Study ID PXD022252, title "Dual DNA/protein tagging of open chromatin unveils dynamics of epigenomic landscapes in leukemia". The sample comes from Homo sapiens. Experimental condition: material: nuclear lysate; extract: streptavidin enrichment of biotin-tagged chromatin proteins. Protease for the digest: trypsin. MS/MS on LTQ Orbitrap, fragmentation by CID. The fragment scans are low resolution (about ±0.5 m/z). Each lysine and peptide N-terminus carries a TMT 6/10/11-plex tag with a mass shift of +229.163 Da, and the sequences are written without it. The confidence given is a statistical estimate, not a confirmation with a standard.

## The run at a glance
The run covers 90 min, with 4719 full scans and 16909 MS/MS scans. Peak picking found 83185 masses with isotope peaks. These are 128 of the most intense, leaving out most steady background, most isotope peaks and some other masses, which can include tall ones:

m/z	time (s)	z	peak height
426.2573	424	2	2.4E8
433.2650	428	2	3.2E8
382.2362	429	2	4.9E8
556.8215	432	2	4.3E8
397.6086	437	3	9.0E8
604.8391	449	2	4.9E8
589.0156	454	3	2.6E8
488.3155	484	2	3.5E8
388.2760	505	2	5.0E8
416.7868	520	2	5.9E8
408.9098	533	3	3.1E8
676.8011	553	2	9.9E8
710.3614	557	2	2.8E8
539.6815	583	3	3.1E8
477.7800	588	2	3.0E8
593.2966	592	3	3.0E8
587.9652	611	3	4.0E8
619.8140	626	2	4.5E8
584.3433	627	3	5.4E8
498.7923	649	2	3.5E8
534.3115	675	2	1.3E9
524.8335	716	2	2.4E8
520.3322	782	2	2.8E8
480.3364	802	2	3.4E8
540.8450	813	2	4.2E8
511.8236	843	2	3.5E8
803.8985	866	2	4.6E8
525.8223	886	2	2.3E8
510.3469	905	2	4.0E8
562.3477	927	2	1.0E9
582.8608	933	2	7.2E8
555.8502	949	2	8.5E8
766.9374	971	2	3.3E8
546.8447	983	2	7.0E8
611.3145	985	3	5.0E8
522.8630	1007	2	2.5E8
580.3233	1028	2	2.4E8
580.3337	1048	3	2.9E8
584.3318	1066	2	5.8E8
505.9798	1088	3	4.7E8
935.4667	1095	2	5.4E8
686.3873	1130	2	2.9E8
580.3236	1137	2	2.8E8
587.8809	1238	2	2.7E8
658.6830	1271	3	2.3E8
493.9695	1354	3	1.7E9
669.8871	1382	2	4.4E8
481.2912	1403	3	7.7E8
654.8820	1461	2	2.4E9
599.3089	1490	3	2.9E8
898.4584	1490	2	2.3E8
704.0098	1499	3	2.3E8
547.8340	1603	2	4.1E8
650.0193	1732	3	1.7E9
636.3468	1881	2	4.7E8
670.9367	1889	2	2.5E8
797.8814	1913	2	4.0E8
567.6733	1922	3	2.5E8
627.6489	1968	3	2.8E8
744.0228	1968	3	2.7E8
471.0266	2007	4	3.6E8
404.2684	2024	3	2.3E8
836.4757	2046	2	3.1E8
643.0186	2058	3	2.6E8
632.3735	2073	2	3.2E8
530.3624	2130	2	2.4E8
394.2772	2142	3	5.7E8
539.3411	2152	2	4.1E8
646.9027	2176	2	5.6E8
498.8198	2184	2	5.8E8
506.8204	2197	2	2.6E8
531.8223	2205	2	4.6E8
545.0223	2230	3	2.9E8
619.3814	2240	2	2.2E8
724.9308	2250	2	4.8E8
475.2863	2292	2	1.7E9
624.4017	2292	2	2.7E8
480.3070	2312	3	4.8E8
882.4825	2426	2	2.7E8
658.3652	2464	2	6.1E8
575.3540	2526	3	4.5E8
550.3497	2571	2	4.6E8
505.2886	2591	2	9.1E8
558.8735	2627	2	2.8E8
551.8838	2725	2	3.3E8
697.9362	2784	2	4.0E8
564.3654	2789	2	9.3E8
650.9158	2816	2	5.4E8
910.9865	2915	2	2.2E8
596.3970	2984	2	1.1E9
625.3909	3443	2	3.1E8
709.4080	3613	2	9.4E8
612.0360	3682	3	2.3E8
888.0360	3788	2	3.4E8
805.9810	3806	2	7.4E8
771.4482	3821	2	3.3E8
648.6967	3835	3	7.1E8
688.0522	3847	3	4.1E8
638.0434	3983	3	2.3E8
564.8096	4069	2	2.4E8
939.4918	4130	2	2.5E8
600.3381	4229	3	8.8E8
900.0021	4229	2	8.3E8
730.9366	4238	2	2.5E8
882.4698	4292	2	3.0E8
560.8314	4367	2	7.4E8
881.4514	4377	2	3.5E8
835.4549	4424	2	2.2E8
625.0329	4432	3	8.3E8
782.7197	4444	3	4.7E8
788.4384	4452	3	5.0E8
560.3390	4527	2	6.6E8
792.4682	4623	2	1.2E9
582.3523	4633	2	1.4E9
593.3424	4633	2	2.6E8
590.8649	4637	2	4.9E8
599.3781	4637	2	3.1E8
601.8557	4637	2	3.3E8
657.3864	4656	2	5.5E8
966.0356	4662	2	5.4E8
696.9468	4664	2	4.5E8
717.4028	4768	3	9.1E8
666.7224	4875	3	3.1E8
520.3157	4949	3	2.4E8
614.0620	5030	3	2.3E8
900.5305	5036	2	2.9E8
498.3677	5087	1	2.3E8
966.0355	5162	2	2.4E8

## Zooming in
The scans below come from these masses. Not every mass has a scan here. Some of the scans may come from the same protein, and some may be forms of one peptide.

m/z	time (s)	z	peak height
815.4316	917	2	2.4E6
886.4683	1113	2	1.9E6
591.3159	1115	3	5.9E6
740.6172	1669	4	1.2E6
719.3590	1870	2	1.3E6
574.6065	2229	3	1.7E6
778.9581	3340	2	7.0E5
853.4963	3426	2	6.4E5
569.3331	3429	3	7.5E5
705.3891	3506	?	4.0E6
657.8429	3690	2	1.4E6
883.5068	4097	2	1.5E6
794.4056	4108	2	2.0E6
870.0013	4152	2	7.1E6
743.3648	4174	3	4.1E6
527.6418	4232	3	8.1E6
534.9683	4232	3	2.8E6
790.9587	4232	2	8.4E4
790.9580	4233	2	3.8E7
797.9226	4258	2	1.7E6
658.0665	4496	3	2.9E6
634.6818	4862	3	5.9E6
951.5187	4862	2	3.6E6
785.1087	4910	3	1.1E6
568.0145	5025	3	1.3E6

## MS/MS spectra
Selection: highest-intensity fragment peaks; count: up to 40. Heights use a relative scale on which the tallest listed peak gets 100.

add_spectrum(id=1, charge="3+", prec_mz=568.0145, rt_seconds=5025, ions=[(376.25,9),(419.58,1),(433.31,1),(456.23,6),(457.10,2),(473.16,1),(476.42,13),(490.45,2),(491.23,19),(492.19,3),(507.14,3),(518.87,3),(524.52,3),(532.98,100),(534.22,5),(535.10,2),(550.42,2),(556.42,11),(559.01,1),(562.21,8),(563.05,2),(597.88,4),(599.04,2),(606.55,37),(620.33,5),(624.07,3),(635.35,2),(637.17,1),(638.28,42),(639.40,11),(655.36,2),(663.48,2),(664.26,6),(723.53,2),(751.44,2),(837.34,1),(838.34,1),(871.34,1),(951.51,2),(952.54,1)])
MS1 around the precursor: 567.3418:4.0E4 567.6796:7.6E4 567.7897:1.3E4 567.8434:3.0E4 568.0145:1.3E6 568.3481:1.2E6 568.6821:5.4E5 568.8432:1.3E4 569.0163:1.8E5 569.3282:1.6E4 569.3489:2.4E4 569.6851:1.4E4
Peptide candidates:
#1 LIPGLNNLFDK - 99%
From: Short transient receptor potential channel 4-associated protein (TRPC4AP, Q8TEL6)
Annotated peaks:
mz,ion
532.98,b(8) 2+
638.28,y(3)
606.55,b(9) 2+
491.23,y(2)
476.42,b(7) 2+
639.40,y(3) M+1
376.25,y(1)
562.21,prec-H2O 3+
456.23,b(2)
620.33,y(3)-H2O
492.19,y(2) M+1
624.07,y(9) 2+
490.45,y(6) 2+
951.51,b(7)
457.10,b(2) M+1
952.54,b(7) M+1

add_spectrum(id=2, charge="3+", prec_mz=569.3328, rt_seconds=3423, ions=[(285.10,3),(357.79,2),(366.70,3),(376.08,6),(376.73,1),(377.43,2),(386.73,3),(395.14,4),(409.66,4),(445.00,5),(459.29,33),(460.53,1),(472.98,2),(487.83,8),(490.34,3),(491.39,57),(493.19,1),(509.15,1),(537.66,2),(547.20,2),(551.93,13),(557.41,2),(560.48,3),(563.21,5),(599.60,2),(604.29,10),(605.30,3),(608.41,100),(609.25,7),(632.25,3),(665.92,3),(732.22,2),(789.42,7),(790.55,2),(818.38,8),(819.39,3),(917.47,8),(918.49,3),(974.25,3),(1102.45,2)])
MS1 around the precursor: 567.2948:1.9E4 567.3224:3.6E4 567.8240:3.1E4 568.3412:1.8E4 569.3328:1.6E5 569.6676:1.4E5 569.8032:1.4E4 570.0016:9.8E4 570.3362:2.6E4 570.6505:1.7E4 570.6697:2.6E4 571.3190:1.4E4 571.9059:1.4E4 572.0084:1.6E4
Peptide candidates:
#1 STTLWVGQLDK - 99%
From: SR-related and CTD-associated factor 4 (SCAF4, O95104)
Annotated peaks:
mz,ion
608.41,b(9) 2+
491.39,y(2)
459.29,b(6) 2+
551.93,b(8) 2+
604.29,y(3)
487.83,b(7) 2+
917.47,b(6)
818.38,b(5)
789.42,y(5)
376.08,y(1)
395.14,y(5) 2+
409.66,b(5) 2+
665.92,b(10) 2+
632.25,b(4)
366.70,y(4) 2+
605.30,y(3) M+1
819.39,b(5) M+1
918.49,b(6) M+1
537.66,y(7) 2+
1102.45,b(8)
790.55,y(5) M+1

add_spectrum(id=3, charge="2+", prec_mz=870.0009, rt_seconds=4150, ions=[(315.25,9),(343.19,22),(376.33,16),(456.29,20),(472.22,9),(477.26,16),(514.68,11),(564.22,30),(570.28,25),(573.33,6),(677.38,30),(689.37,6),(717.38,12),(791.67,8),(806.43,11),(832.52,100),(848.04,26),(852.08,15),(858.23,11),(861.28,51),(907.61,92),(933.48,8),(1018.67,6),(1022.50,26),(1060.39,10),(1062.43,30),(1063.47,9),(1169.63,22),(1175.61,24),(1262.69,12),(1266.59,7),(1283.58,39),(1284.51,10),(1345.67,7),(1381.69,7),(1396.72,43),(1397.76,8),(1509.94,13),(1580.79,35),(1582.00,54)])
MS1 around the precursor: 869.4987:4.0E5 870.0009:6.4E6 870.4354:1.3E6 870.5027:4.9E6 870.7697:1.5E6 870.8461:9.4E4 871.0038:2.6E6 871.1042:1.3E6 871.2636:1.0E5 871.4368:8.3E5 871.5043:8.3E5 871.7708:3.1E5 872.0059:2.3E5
Peptide candidates:
#1 LLNFDTELSTK - 99%
From: E3 ubiquitin-protein ligase RNF213 (RNF213, Q63HN8)
Annotated peaks:
mz,ion
832.52,b(5)
907.61,y(6)
861.28,prec-H2O 2+
1396.72,y(10)
1283.58,y(9)
677.38,y(4)
1062.43,b(7)
564.22,y(3)
1022.50,y(7)
570.28,b(3)
1175.61,b(8)
1169.63,y(8)
343.19,b(1)
456.29,b(2)
376.33,y(1)
477.26,y(2)
717.38,b(4)
1262.69,b(9)
806.43,y(5)
1284.51,y(9) M+1
1063.47,b(7) M+1
315.25,a(1)
933.48,b(6)
1397.76,y(10) M+1
1345.67,b(10)-H2O
1266.59,y(9)-NH3
689.37,a(4)

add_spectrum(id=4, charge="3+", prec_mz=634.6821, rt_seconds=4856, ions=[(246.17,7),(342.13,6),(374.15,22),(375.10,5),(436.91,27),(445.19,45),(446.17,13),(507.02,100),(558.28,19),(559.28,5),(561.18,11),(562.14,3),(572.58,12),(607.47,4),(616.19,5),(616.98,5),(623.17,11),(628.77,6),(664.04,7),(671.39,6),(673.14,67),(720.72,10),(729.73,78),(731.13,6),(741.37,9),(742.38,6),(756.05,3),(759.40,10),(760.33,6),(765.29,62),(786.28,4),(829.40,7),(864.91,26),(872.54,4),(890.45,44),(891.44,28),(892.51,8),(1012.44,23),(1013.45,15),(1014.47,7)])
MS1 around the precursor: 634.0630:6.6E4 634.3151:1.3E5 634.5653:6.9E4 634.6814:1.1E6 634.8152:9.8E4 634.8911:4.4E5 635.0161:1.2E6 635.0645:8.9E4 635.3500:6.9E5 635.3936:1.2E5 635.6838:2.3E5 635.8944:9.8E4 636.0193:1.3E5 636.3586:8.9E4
Peptide candidates:
#1 AFLPTMPEDLLAQAR - 99%
From: E3 ubiquitin-protein ligase RNF213 (RNF213, Q63HN8)
Annotated peaks:
mz,ion
507.02,y(9) 2+
729.73,b(11) 2+
673.14,b(10) 2+
765.29,b(12) 2+
445.19,y(4)
890.45,b(6)
891.44,b(6) M+1
864.91,b(14) 2+
1012.44,y(9)
374.15,y(3)
558.28,y(5)
1013.45,y(9) M+1
446.17,y(4) M+1
572.58,y(10) 2+
623.17,y(11) 2+
561.18,b(3)
759.40,b(5)
741.37,b(5)-H2O
829.40,b(13) 2+
246.17,y(2)
760.33,b(5) M+1
628.77,prec-H2O 3+
559.28,y(5) M+1
616.19,b(9) 2+
375.10,y(3) M+1
607.47,b(9)-H2O 2+
786.28,y(7)
562.14,b(3) M+1
756.05,b(12)-H2O 2+

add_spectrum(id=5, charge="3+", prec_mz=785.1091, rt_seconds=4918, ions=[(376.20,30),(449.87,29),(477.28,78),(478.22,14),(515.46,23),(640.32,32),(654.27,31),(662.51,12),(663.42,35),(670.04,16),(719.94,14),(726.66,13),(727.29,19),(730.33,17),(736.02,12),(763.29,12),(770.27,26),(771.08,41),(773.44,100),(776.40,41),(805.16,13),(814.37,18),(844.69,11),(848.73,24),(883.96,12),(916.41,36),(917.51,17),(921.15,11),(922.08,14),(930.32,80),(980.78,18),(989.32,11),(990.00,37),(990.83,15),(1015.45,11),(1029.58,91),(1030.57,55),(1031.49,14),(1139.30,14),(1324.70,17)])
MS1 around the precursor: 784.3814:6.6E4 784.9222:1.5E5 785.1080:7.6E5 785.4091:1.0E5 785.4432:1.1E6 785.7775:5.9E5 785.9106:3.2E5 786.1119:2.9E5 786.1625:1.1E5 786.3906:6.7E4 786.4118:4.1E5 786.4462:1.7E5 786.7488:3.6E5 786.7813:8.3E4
Peptide candidates:
#1 WNSLSVIPVLNSSSYTK - 99%
From: Centromere protein I (CENPI, Q92674)
Annotated peaks:
mz,ion
1029.58,b(7)
477.28,y(2)
1030.57,b(7) M+1
990.00,b(16) 2+
916.41,b(6)
640.32,y(3)
376.20,y(1)
770.27,b(12) 2+
515.46,b(7) 2+
727.29,y(4)
814.37,y(5)
730.33,b(4)
1324.70,y(10)
917.51,b(6) M+1
670.04,b(10) 2+
478.22,y(2) M+1
805.16,b(13)-H2O 2+
1015.45,y(7)

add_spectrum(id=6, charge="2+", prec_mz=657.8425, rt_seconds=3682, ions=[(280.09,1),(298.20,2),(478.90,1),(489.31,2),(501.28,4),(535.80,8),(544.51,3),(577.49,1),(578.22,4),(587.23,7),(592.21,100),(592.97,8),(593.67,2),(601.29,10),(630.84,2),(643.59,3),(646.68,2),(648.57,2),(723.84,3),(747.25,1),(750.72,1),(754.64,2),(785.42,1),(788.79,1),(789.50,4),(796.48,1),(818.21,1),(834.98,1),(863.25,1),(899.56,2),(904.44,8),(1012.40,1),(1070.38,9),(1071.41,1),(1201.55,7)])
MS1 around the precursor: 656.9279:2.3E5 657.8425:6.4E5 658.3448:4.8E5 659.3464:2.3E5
Peptide candidates: unknown

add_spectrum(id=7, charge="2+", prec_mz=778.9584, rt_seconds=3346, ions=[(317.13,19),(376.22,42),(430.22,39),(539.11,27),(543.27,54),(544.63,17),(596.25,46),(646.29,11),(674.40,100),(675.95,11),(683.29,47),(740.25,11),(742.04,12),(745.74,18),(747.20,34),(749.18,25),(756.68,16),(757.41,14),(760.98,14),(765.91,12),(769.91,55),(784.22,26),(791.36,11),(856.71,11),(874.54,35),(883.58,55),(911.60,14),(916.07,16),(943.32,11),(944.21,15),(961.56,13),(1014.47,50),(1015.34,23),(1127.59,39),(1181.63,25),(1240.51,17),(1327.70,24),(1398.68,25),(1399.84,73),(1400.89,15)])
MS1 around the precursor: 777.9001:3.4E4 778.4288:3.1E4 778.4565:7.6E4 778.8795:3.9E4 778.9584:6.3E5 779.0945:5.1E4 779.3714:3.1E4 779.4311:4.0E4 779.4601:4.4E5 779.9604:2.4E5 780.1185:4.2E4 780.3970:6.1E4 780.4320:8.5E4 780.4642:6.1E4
Peptide candidates:
#1 SLLMVTSGYK - 99%
From: Protein EFR3 homolog A (EFR3A, Q14156)
Annotated peaks:
mz,ion
674.40,b(4)
883.58,y(6)
769.91,prec-H2O 2+
543.27,b(3)
1014.47,y(7)
683.29,y(4)
596.25,y(3)
376.22,y(1)
430.22,b(2)
1127.59,y(8)
874.54,b(6)
1181.63,b(9)
1015.34,y(7) M+1
317.13,b(1)
1240.51,y(9)
961.56,b(7)
646.29,a(4)

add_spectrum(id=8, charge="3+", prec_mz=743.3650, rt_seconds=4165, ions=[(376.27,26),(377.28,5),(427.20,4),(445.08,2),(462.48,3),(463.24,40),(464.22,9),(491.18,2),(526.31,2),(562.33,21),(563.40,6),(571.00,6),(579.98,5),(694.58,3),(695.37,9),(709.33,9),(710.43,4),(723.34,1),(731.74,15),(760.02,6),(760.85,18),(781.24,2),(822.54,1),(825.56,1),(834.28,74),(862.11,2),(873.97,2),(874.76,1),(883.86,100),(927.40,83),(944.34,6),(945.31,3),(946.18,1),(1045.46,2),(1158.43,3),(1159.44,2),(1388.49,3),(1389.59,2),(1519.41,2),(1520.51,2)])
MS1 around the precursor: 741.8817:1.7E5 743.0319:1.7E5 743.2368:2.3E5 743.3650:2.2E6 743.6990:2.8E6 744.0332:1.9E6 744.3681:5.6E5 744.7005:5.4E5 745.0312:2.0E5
Peptide candidates:
#1 TDGDYYTLDDMFVSK - 99%
From: CWF19-like protein 2 (CWF19L2, Q2TBE0)
Annotated peaks:
mz,ion
883.86,b(13) 2+
927.40,b(14) 2+
834.28,b(12) 2+
463.24,y(2)
376.27,y(1)
562.33,y(3)
464.22,y(2) M+1
709.33,y(4)
563.40,y(3) M+1
944.34,b(6)
579.98,b(8) 2+
377.28,y(1) M+1
710.43,y(4) M+1
945.31,b(6) M+1
1388.49,b(10)
1158.43,b(8)
1389.59,b(10) M+1
781.24,b(5)
1045.46,b(7)
1159.44,b(8) M+1

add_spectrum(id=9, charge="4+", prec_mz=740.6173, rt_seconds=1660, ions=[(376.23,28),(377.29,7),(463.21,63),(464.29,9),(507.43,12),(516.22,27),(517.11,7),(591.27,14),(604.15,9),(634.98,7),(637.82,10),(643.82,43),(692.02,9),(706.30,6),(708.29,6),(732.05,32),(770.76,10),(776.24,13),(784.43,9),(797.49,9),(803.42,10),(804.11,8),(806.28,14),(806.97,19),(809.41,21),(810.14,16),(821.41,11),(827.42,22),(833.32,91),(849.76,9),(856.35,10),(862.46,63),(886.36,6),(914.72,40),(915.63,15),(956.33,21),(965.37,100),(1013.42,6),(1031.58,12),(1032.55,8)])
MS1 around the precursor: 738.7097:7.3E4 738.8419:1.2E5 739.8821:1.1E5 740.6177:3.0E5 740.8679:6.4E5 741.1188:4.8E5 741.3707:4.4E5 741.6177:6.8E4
Peptide candidates:
#1 AVTDTHENGDLGTASETPLDDGASK - 99%
From: Golgi-associated PDZ and coiled-coil motif-containing protein (GOPC, Q9HD26)
Annotated peaks:
mz,ion
965.37,b(17) 2+ or b(7)-H2O
463.21,y(2)
914.72,b(16) 2+
376.23,y(1)
516.22,y(3)-H2O or y(8) 2+
591.27,y(4)
806.28,b(14) 2+
1031.58,y(8)
821.41,y(6)
803.42,y(6)-H2O
770.76,b(13) 2+
849.76,b(15) 2+
464.29,y(2) M+1
692.02,b(11) 2+
797.49,b(14)-H2O 2+
1032.55,y(8) M+1
377.29,y(1) M+1
706.30,y(5)

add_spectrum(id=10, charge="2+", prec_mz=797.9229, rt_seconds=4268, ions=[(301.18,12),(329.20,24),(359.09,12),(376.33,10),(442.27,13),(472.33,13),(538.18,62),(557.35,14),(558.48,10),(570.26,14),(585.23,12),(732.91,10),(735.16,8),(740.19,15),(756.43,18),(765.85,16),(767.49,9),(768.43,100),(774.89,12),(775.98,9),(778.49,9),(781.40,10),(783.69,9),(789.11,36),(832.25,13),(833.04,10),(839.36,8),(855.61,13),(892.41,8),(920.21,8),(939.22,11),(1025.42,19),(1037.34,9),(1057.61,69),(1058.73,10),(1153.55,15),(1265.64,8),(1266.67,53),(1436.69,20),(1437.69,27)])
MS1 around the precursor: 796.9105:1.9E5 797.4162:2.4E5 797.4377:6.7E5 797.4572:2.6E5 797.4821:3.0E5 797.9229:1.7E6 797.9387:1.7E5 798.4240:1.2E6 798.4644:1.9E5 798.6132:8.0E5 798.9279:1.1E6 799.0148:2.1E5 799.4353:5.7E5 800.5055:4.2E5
Peptide candidates:
#1 VIQWVSDFSER - 99%
From: Cytoplasmic dynein 1 heavy chain 1 (DYNC1H1, Q14204)
Annotated peaks:
mz,ion
1057.61,b(7)
538.18,y(4)
1266.67,y(10)
789.11,prec-H2O 2+
329.20,b(1)
1025.42,y(8)
756.43,b(4)
740.19,y(6)
1153.55,y(9)
570.26,b(3)
442.27,b(2)
855.61,b(5)
301.18,a(1)
1058.73,b(7) M+1
839.36,y(7)

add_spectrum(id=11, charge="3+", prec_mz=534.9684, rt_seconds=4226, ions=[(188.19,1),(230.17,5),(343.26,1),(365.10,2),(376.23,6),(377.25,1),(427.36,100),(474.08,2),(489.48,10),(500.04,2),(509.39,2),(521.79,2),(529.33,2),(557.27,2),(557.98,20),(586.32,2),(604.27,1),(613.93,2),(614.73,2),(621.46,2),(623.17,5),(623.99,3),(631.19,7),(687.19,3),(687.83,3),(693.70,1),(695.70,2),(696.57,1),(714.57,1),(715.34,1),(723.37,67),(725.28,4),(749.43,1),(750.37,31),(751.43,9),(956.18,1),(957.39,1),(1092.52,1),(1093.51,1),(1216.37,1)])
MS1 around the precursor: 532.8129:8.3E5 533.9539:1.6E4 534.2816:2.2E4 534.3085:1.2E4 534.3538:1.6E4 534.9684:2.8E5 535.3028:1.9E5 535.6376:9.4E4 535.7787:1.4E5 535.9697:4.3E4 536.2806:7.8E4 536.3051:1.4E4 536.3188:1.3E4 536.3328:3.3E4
Peptide candidates:
#1 IMFEVQDLK + a sodium ion in place of a proton (+21.982 Da) (site open) - 90%
From: Cytoplasmic dynein 1 heavy chain 1 (DYNC1H1, Q14204)
Annotated peaks:
mz,ion
427.36,y(5) 2+
750.37,b(4)
557.98,b(7) 2+
489.48,y(2) or b(6) 2+
751.43,b(4) M+1
631.19,y(8) 2+
376.23,y(1)
529.33,prec-H2O 3+
377.25,y(1) M+1

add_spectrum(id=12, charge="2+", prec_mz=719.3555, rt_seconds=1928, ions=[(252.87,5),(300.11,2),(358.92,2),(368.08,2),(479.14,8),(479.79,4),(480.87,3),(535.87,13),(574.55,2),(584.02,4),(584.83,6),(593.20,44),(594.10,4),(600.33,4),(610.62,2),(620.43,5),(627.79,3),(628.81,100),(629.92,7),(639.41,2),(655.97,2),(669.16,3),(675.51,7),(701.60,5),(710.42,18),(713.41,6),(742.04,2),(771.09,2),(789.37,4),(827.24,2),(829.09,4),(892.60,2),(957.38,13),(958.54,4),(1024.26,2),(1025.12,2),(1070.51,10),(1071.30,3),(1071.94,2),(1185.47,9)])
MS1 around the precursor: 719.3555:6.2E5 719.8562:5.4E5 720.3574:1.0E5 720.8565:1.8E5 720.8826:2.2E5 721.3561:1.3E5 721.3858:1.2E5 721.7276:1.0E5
Peptide candidates:
#1 EQLDNQLDAY - 99%
From: Chromatin target of PRMT1 protein (CHTOP, Q9Y3Y2)
Annotated peaks:
mz,ion
710.42,prec-H2O 2+
957.38,b(6)
1070.51,b(7)
1185.47,b(8)
252.87,y(2)
958.54,b(6) M+1
600.33,b(3)
368.08,y(3)
358.92,b(1)

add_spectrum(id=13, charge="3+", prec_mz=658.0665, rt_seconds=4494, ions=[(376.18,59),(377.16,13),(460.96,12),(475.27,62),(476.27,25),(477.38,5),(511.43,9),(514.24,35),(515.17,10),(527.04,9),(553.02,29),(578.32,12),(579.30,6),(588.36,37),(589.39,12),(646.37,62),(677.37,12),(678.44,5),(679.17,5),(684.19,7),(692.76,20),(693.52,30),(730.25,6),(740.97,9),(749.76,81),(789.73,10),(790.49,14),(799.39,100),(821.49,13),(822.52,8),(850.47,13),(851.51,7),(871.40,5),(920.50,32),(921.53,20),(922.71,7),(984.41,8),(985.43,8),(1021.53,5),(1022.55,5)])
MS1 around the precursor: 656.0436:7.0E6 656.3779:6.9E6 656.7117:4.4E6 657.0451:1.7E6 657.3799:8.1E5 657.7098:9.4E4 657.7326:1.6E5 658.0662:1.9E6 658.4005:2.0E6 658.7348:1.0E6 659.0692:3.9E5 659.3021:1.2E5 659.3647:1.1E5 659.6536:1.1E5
Peptide candidates:
#1 GQVPPLVTTN(deam)FLVK - 95%
From: Protein transport protein Sec24C (SEC24C, P53992)
Annotated peaks:
mz,ion
799.39,b(13) 2+
749.76,b(12) 2+
475.27,y(2)
376.18,y(1)
588.36,y(3)
514.24,b(3)
920.50,b(7)
553.02,b(9)-H2O 2+
476.27,y(2) M+1
921.53,b(7) M+1
692.76,b(11) 2+
377.16,y(1) M+1
850.47,y(5)
821.49,b(6)
589.39,y(3) M+1
460.96,b(7) 2+
515.17,b(3) M+1
527.04,y(7) 2+
511.43,b(8) 2+
822.52,b(6) M+1
851.51,y(5) M+1
1021.53,b(8)

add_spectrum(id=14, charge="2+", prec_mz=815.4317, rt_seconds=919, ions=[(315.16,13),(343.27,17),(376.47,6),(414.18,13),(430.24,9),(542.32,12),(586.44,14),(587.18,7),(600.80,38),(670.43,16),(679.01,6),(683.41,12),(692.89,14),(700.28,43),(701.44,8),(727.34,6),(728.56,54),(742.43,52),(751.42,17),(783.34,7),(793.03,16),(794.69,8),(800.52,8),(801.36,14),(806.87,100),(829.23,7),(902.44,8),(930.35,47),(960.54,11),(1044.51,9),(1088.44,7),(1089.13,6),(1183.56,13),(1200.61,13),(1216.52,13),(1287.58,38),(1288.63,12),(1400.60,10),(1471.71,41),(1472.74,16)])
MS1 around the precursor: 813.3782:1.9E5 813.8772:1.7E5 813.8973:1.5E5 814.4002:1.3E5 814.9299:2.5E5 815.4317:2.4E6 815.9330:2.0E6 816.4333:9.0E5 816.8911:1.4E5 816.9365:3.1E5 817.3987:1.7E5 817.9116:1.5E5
Peptide candidates:
#1 LAQQMENRPSVQ - 99%
From: Chromatin target of PRMT1 protein (CHTOP, Q9Y3Y2)
Annotated peaks:
mz,ion
806.87,prec-H2O 2+
742.43,b(11) 2+
930.35,b(6)
700.28,y(6)
600.80,b(8) 2+
1287.58,y(11)
343.27,b(1)
670.43,b(4)
801.36,b(5)
586.44,y(5)
692.89,b(10) 2+
1216.52,y(10)
414.18,b(2)
1200.61,b(8)
1183.56,b(8)-NH3
315.16,a(1) or y(3)-H2O
1288.63,y(11) M+1
683.41,y(6)-NH3
542.32,b(3)
960.54,y(8)
1044.51,b(7)
430.24,y(4)
701.44,y(6) M+1
902.44,a(6)
783.34,b(5)-H2O
829.23,y(7)
1088.44,y(9)

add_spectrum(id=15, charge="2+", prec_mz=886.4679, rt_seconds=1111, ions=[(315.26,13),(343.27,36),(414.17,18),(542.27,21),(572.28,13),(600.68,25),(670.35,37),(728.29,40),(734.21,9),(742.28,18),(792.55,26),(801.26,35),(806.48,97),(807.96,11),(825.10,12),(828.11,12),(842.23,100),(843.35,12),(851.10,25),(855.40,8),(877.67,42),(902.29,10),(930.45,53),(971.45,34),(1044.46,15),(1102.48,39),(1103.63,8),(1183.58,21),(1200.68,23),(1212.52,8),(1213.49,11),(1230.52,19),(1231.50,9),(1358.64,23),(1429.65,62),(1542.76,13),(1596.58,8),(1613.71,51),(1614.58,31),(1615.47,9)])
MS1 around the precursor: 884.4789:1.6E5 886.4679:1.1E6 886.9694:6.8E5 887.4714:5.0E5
Compared with scan 14, this peptide measures about 142.07 Da heavier. Recurring here: scan 14's b(3), b(4), b(5), b(6), b(7), b(8), b(8) 2+ and b(11) 2+. Shifted by that mass: scan 14's y(4) to 572.28 (y(6) here), y(5) to 728.29 (y(7) here), y(7) to 971.45 (y(9) here), y(8) to 1102.48 (y(10) here), y(9) to 1230.52 (y(11) here).
Peptide candidates:
#1 LAQQMENRPSVQAA - 99%
From: Chromatin target of PRMT1 protein (CHTOP, Q9Y3Y2)
Annotated peaks:
mz,ion
842.23,y(8) or b(13) 2+
806.48,b(12) 2+
1429.65,y(13)
930.45,b(6)
877.67,prec-H2O 2+
728.29,y(7)
1102.48,y(10)
670.35,b(4)
343.27,b(1)
801.26,b(5)
971.45,y(9)
600.68,b(8) 2+
1200.68,b(8)
1358.64,y(12)
542.27,b(3)
1183.58,b(8)-NH3
1230.52,y(11)
742.28,b(11) 2+
414.17,b(2)
1044.46,b(7)
315.26,a(1)
572.28,y(6)
1213.49,y(11)-NH3
1231.50,y(11) M+1
1103.63,y(10) M+1
1212.52,y(11)-H2O

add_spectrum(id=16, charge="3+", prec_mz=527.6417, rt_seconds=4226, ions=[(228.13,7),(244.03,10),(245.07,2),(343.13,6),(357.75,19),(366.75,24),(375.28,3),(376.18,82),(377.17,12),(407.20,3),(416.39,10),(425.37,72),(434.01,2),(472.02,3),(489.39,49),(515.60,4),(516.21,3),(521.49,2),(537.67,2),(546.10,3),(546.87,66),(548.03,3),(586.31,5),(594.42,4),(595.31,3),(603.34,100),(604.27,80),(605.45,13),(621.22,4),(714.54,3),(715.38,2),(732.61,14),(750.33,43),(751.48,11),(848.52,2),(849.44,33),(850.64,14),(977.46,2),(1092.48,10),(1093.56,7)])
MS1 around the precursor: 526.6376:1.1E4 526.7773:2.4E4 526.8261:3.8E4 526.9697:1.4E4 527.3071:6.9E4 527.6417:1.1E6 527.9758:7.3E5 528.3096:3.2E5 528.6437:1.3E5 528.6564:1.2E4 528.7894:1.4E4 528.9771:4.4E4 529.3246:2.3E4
Relative to scan 11, the neutral mass is about 21.98 Da lighter. Recurring here: scan 11's b(4) and y(1). Moved by the same mass, divided by the ion's charge: that scan's b(7) 2+ to 546.87.
Peptide candidates:
#1 IMFEVQDLK - 99%
From: Cytoplasmic dynein 1 heavy chain 1 (DYNC1H1, Q14204)
Annotated peaks:
mz,ion
603.34,b(8) 2+
376.18,y(1)
604.27,y(3)
425.37,b(5) 2+
546.87,b(7) 2+
489.39,b(6) 2+ or y(2)
750.33,b(4)
849.44,b(5)
366.75,y(4) 2+ or b(4)-H2O 2+
357.75,y(4)-H2O 2+
850.64,b(5) M+1
605.45,y(3) M+1
377.17,y(1) M+1
751.48,b(4) M+1
1092.48,b(7)
416.39,y(5) 2+ or b(5)-H2O 2+
1093.56,b(7) M+1
343.13,b(1)
586.31,y(3)-H2O
594.42,b(8)-H2O 2+
621.22,b(3)
407.20,y(5)-H2O 2+
537.67,b(7)-H2O 2+
977.46,b(6)

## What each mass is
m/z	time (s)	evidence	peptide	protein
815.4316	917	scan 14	LAQQMENRPSVQ	CHTOP
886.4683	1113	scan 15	LAQQMENRPSVQAA	CHTOP
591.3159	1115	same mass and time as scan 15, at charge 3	LAQQMENRPSVQAA	CHTOP
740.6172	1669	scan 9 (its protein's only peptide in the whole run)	AVTDTHENGDLGTASETPLDDGASK	GOPC (rests on one peptide)
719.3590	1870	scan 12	EQLDNQLDAY	CHTOP
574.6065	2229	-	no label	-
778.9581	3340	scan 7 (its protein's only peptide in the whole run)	SLLMVTSGYK	EFR3A (rests on one peptide)
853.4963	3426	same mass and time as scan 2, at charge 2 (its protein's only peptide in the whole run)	STTLWVGQLDK	SCAF4 (rests on one peptide)
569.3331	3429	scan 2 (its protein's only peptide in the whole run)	STTLWVGQLDK	SCAF4 (rests on one peptide)
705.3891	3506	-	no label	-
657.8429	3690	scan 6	no label	-
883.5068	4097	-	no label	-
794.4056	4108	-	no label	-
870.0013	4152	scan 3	LLNFDTELSTK	RNF213
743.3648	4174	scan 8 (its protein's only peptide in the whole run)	TDGDYYTLDDMFVSK	CWF19L2 (rests on one peptide)
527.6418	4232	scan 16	IMFEVQDLK	DYNC1H1
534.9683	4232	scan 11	IMFEVQDLK, carrying a sodium ion in place of a proton (+21.982 Da) at an undetermined site	DYNC1H1
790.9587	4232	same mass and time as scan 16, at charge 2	IMFEVQDLK	DYNC1H1
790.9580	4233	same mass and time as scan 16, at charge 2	IMFEVQDLK	DYNC1H1
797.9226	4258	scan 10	VIQWVSDFSER	DYNC1H1
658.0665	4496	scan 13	GQVPPLVTTN(deam)FLVK	SEC24C
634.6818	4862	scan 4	AFLPTMPEDLLAQAR	RNF213
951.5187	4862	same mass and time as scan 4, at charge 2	AFLPTMPEDLLAQAR	RNF213
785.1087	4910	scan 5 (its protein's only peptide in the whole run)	WNSLSVIPVLNSSSYTK	CENPI (rests on one peptide)
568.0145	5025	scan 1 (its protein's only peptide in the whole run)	LIPGLNNLFDK	TRPC4AP (rests on one peptide)

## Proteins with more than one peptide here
- Scans 3 and 4: 2 peptides of E3 ubiquitin-protein ligase RNF213 (RNF213, Q63HN8). These scans cover residues 4478-4492 and 4661-4671 of its 5207 residues.
- Scans 10, 11 and 16: 2 peptides of Cytoplasmic dynein 1 heavy chain 1 (DYNC1H1, Q14204). These scans cover residues 2341-2349 and 4475-4485 of its 4646 residues.
- Scans 12, 14 and 15: 3 peptides of Chromatin target of PRMT1 protein (CHTOP, Q9Y3Y2). These scans cover residues 55-68 and 214-223 of its 248 residues.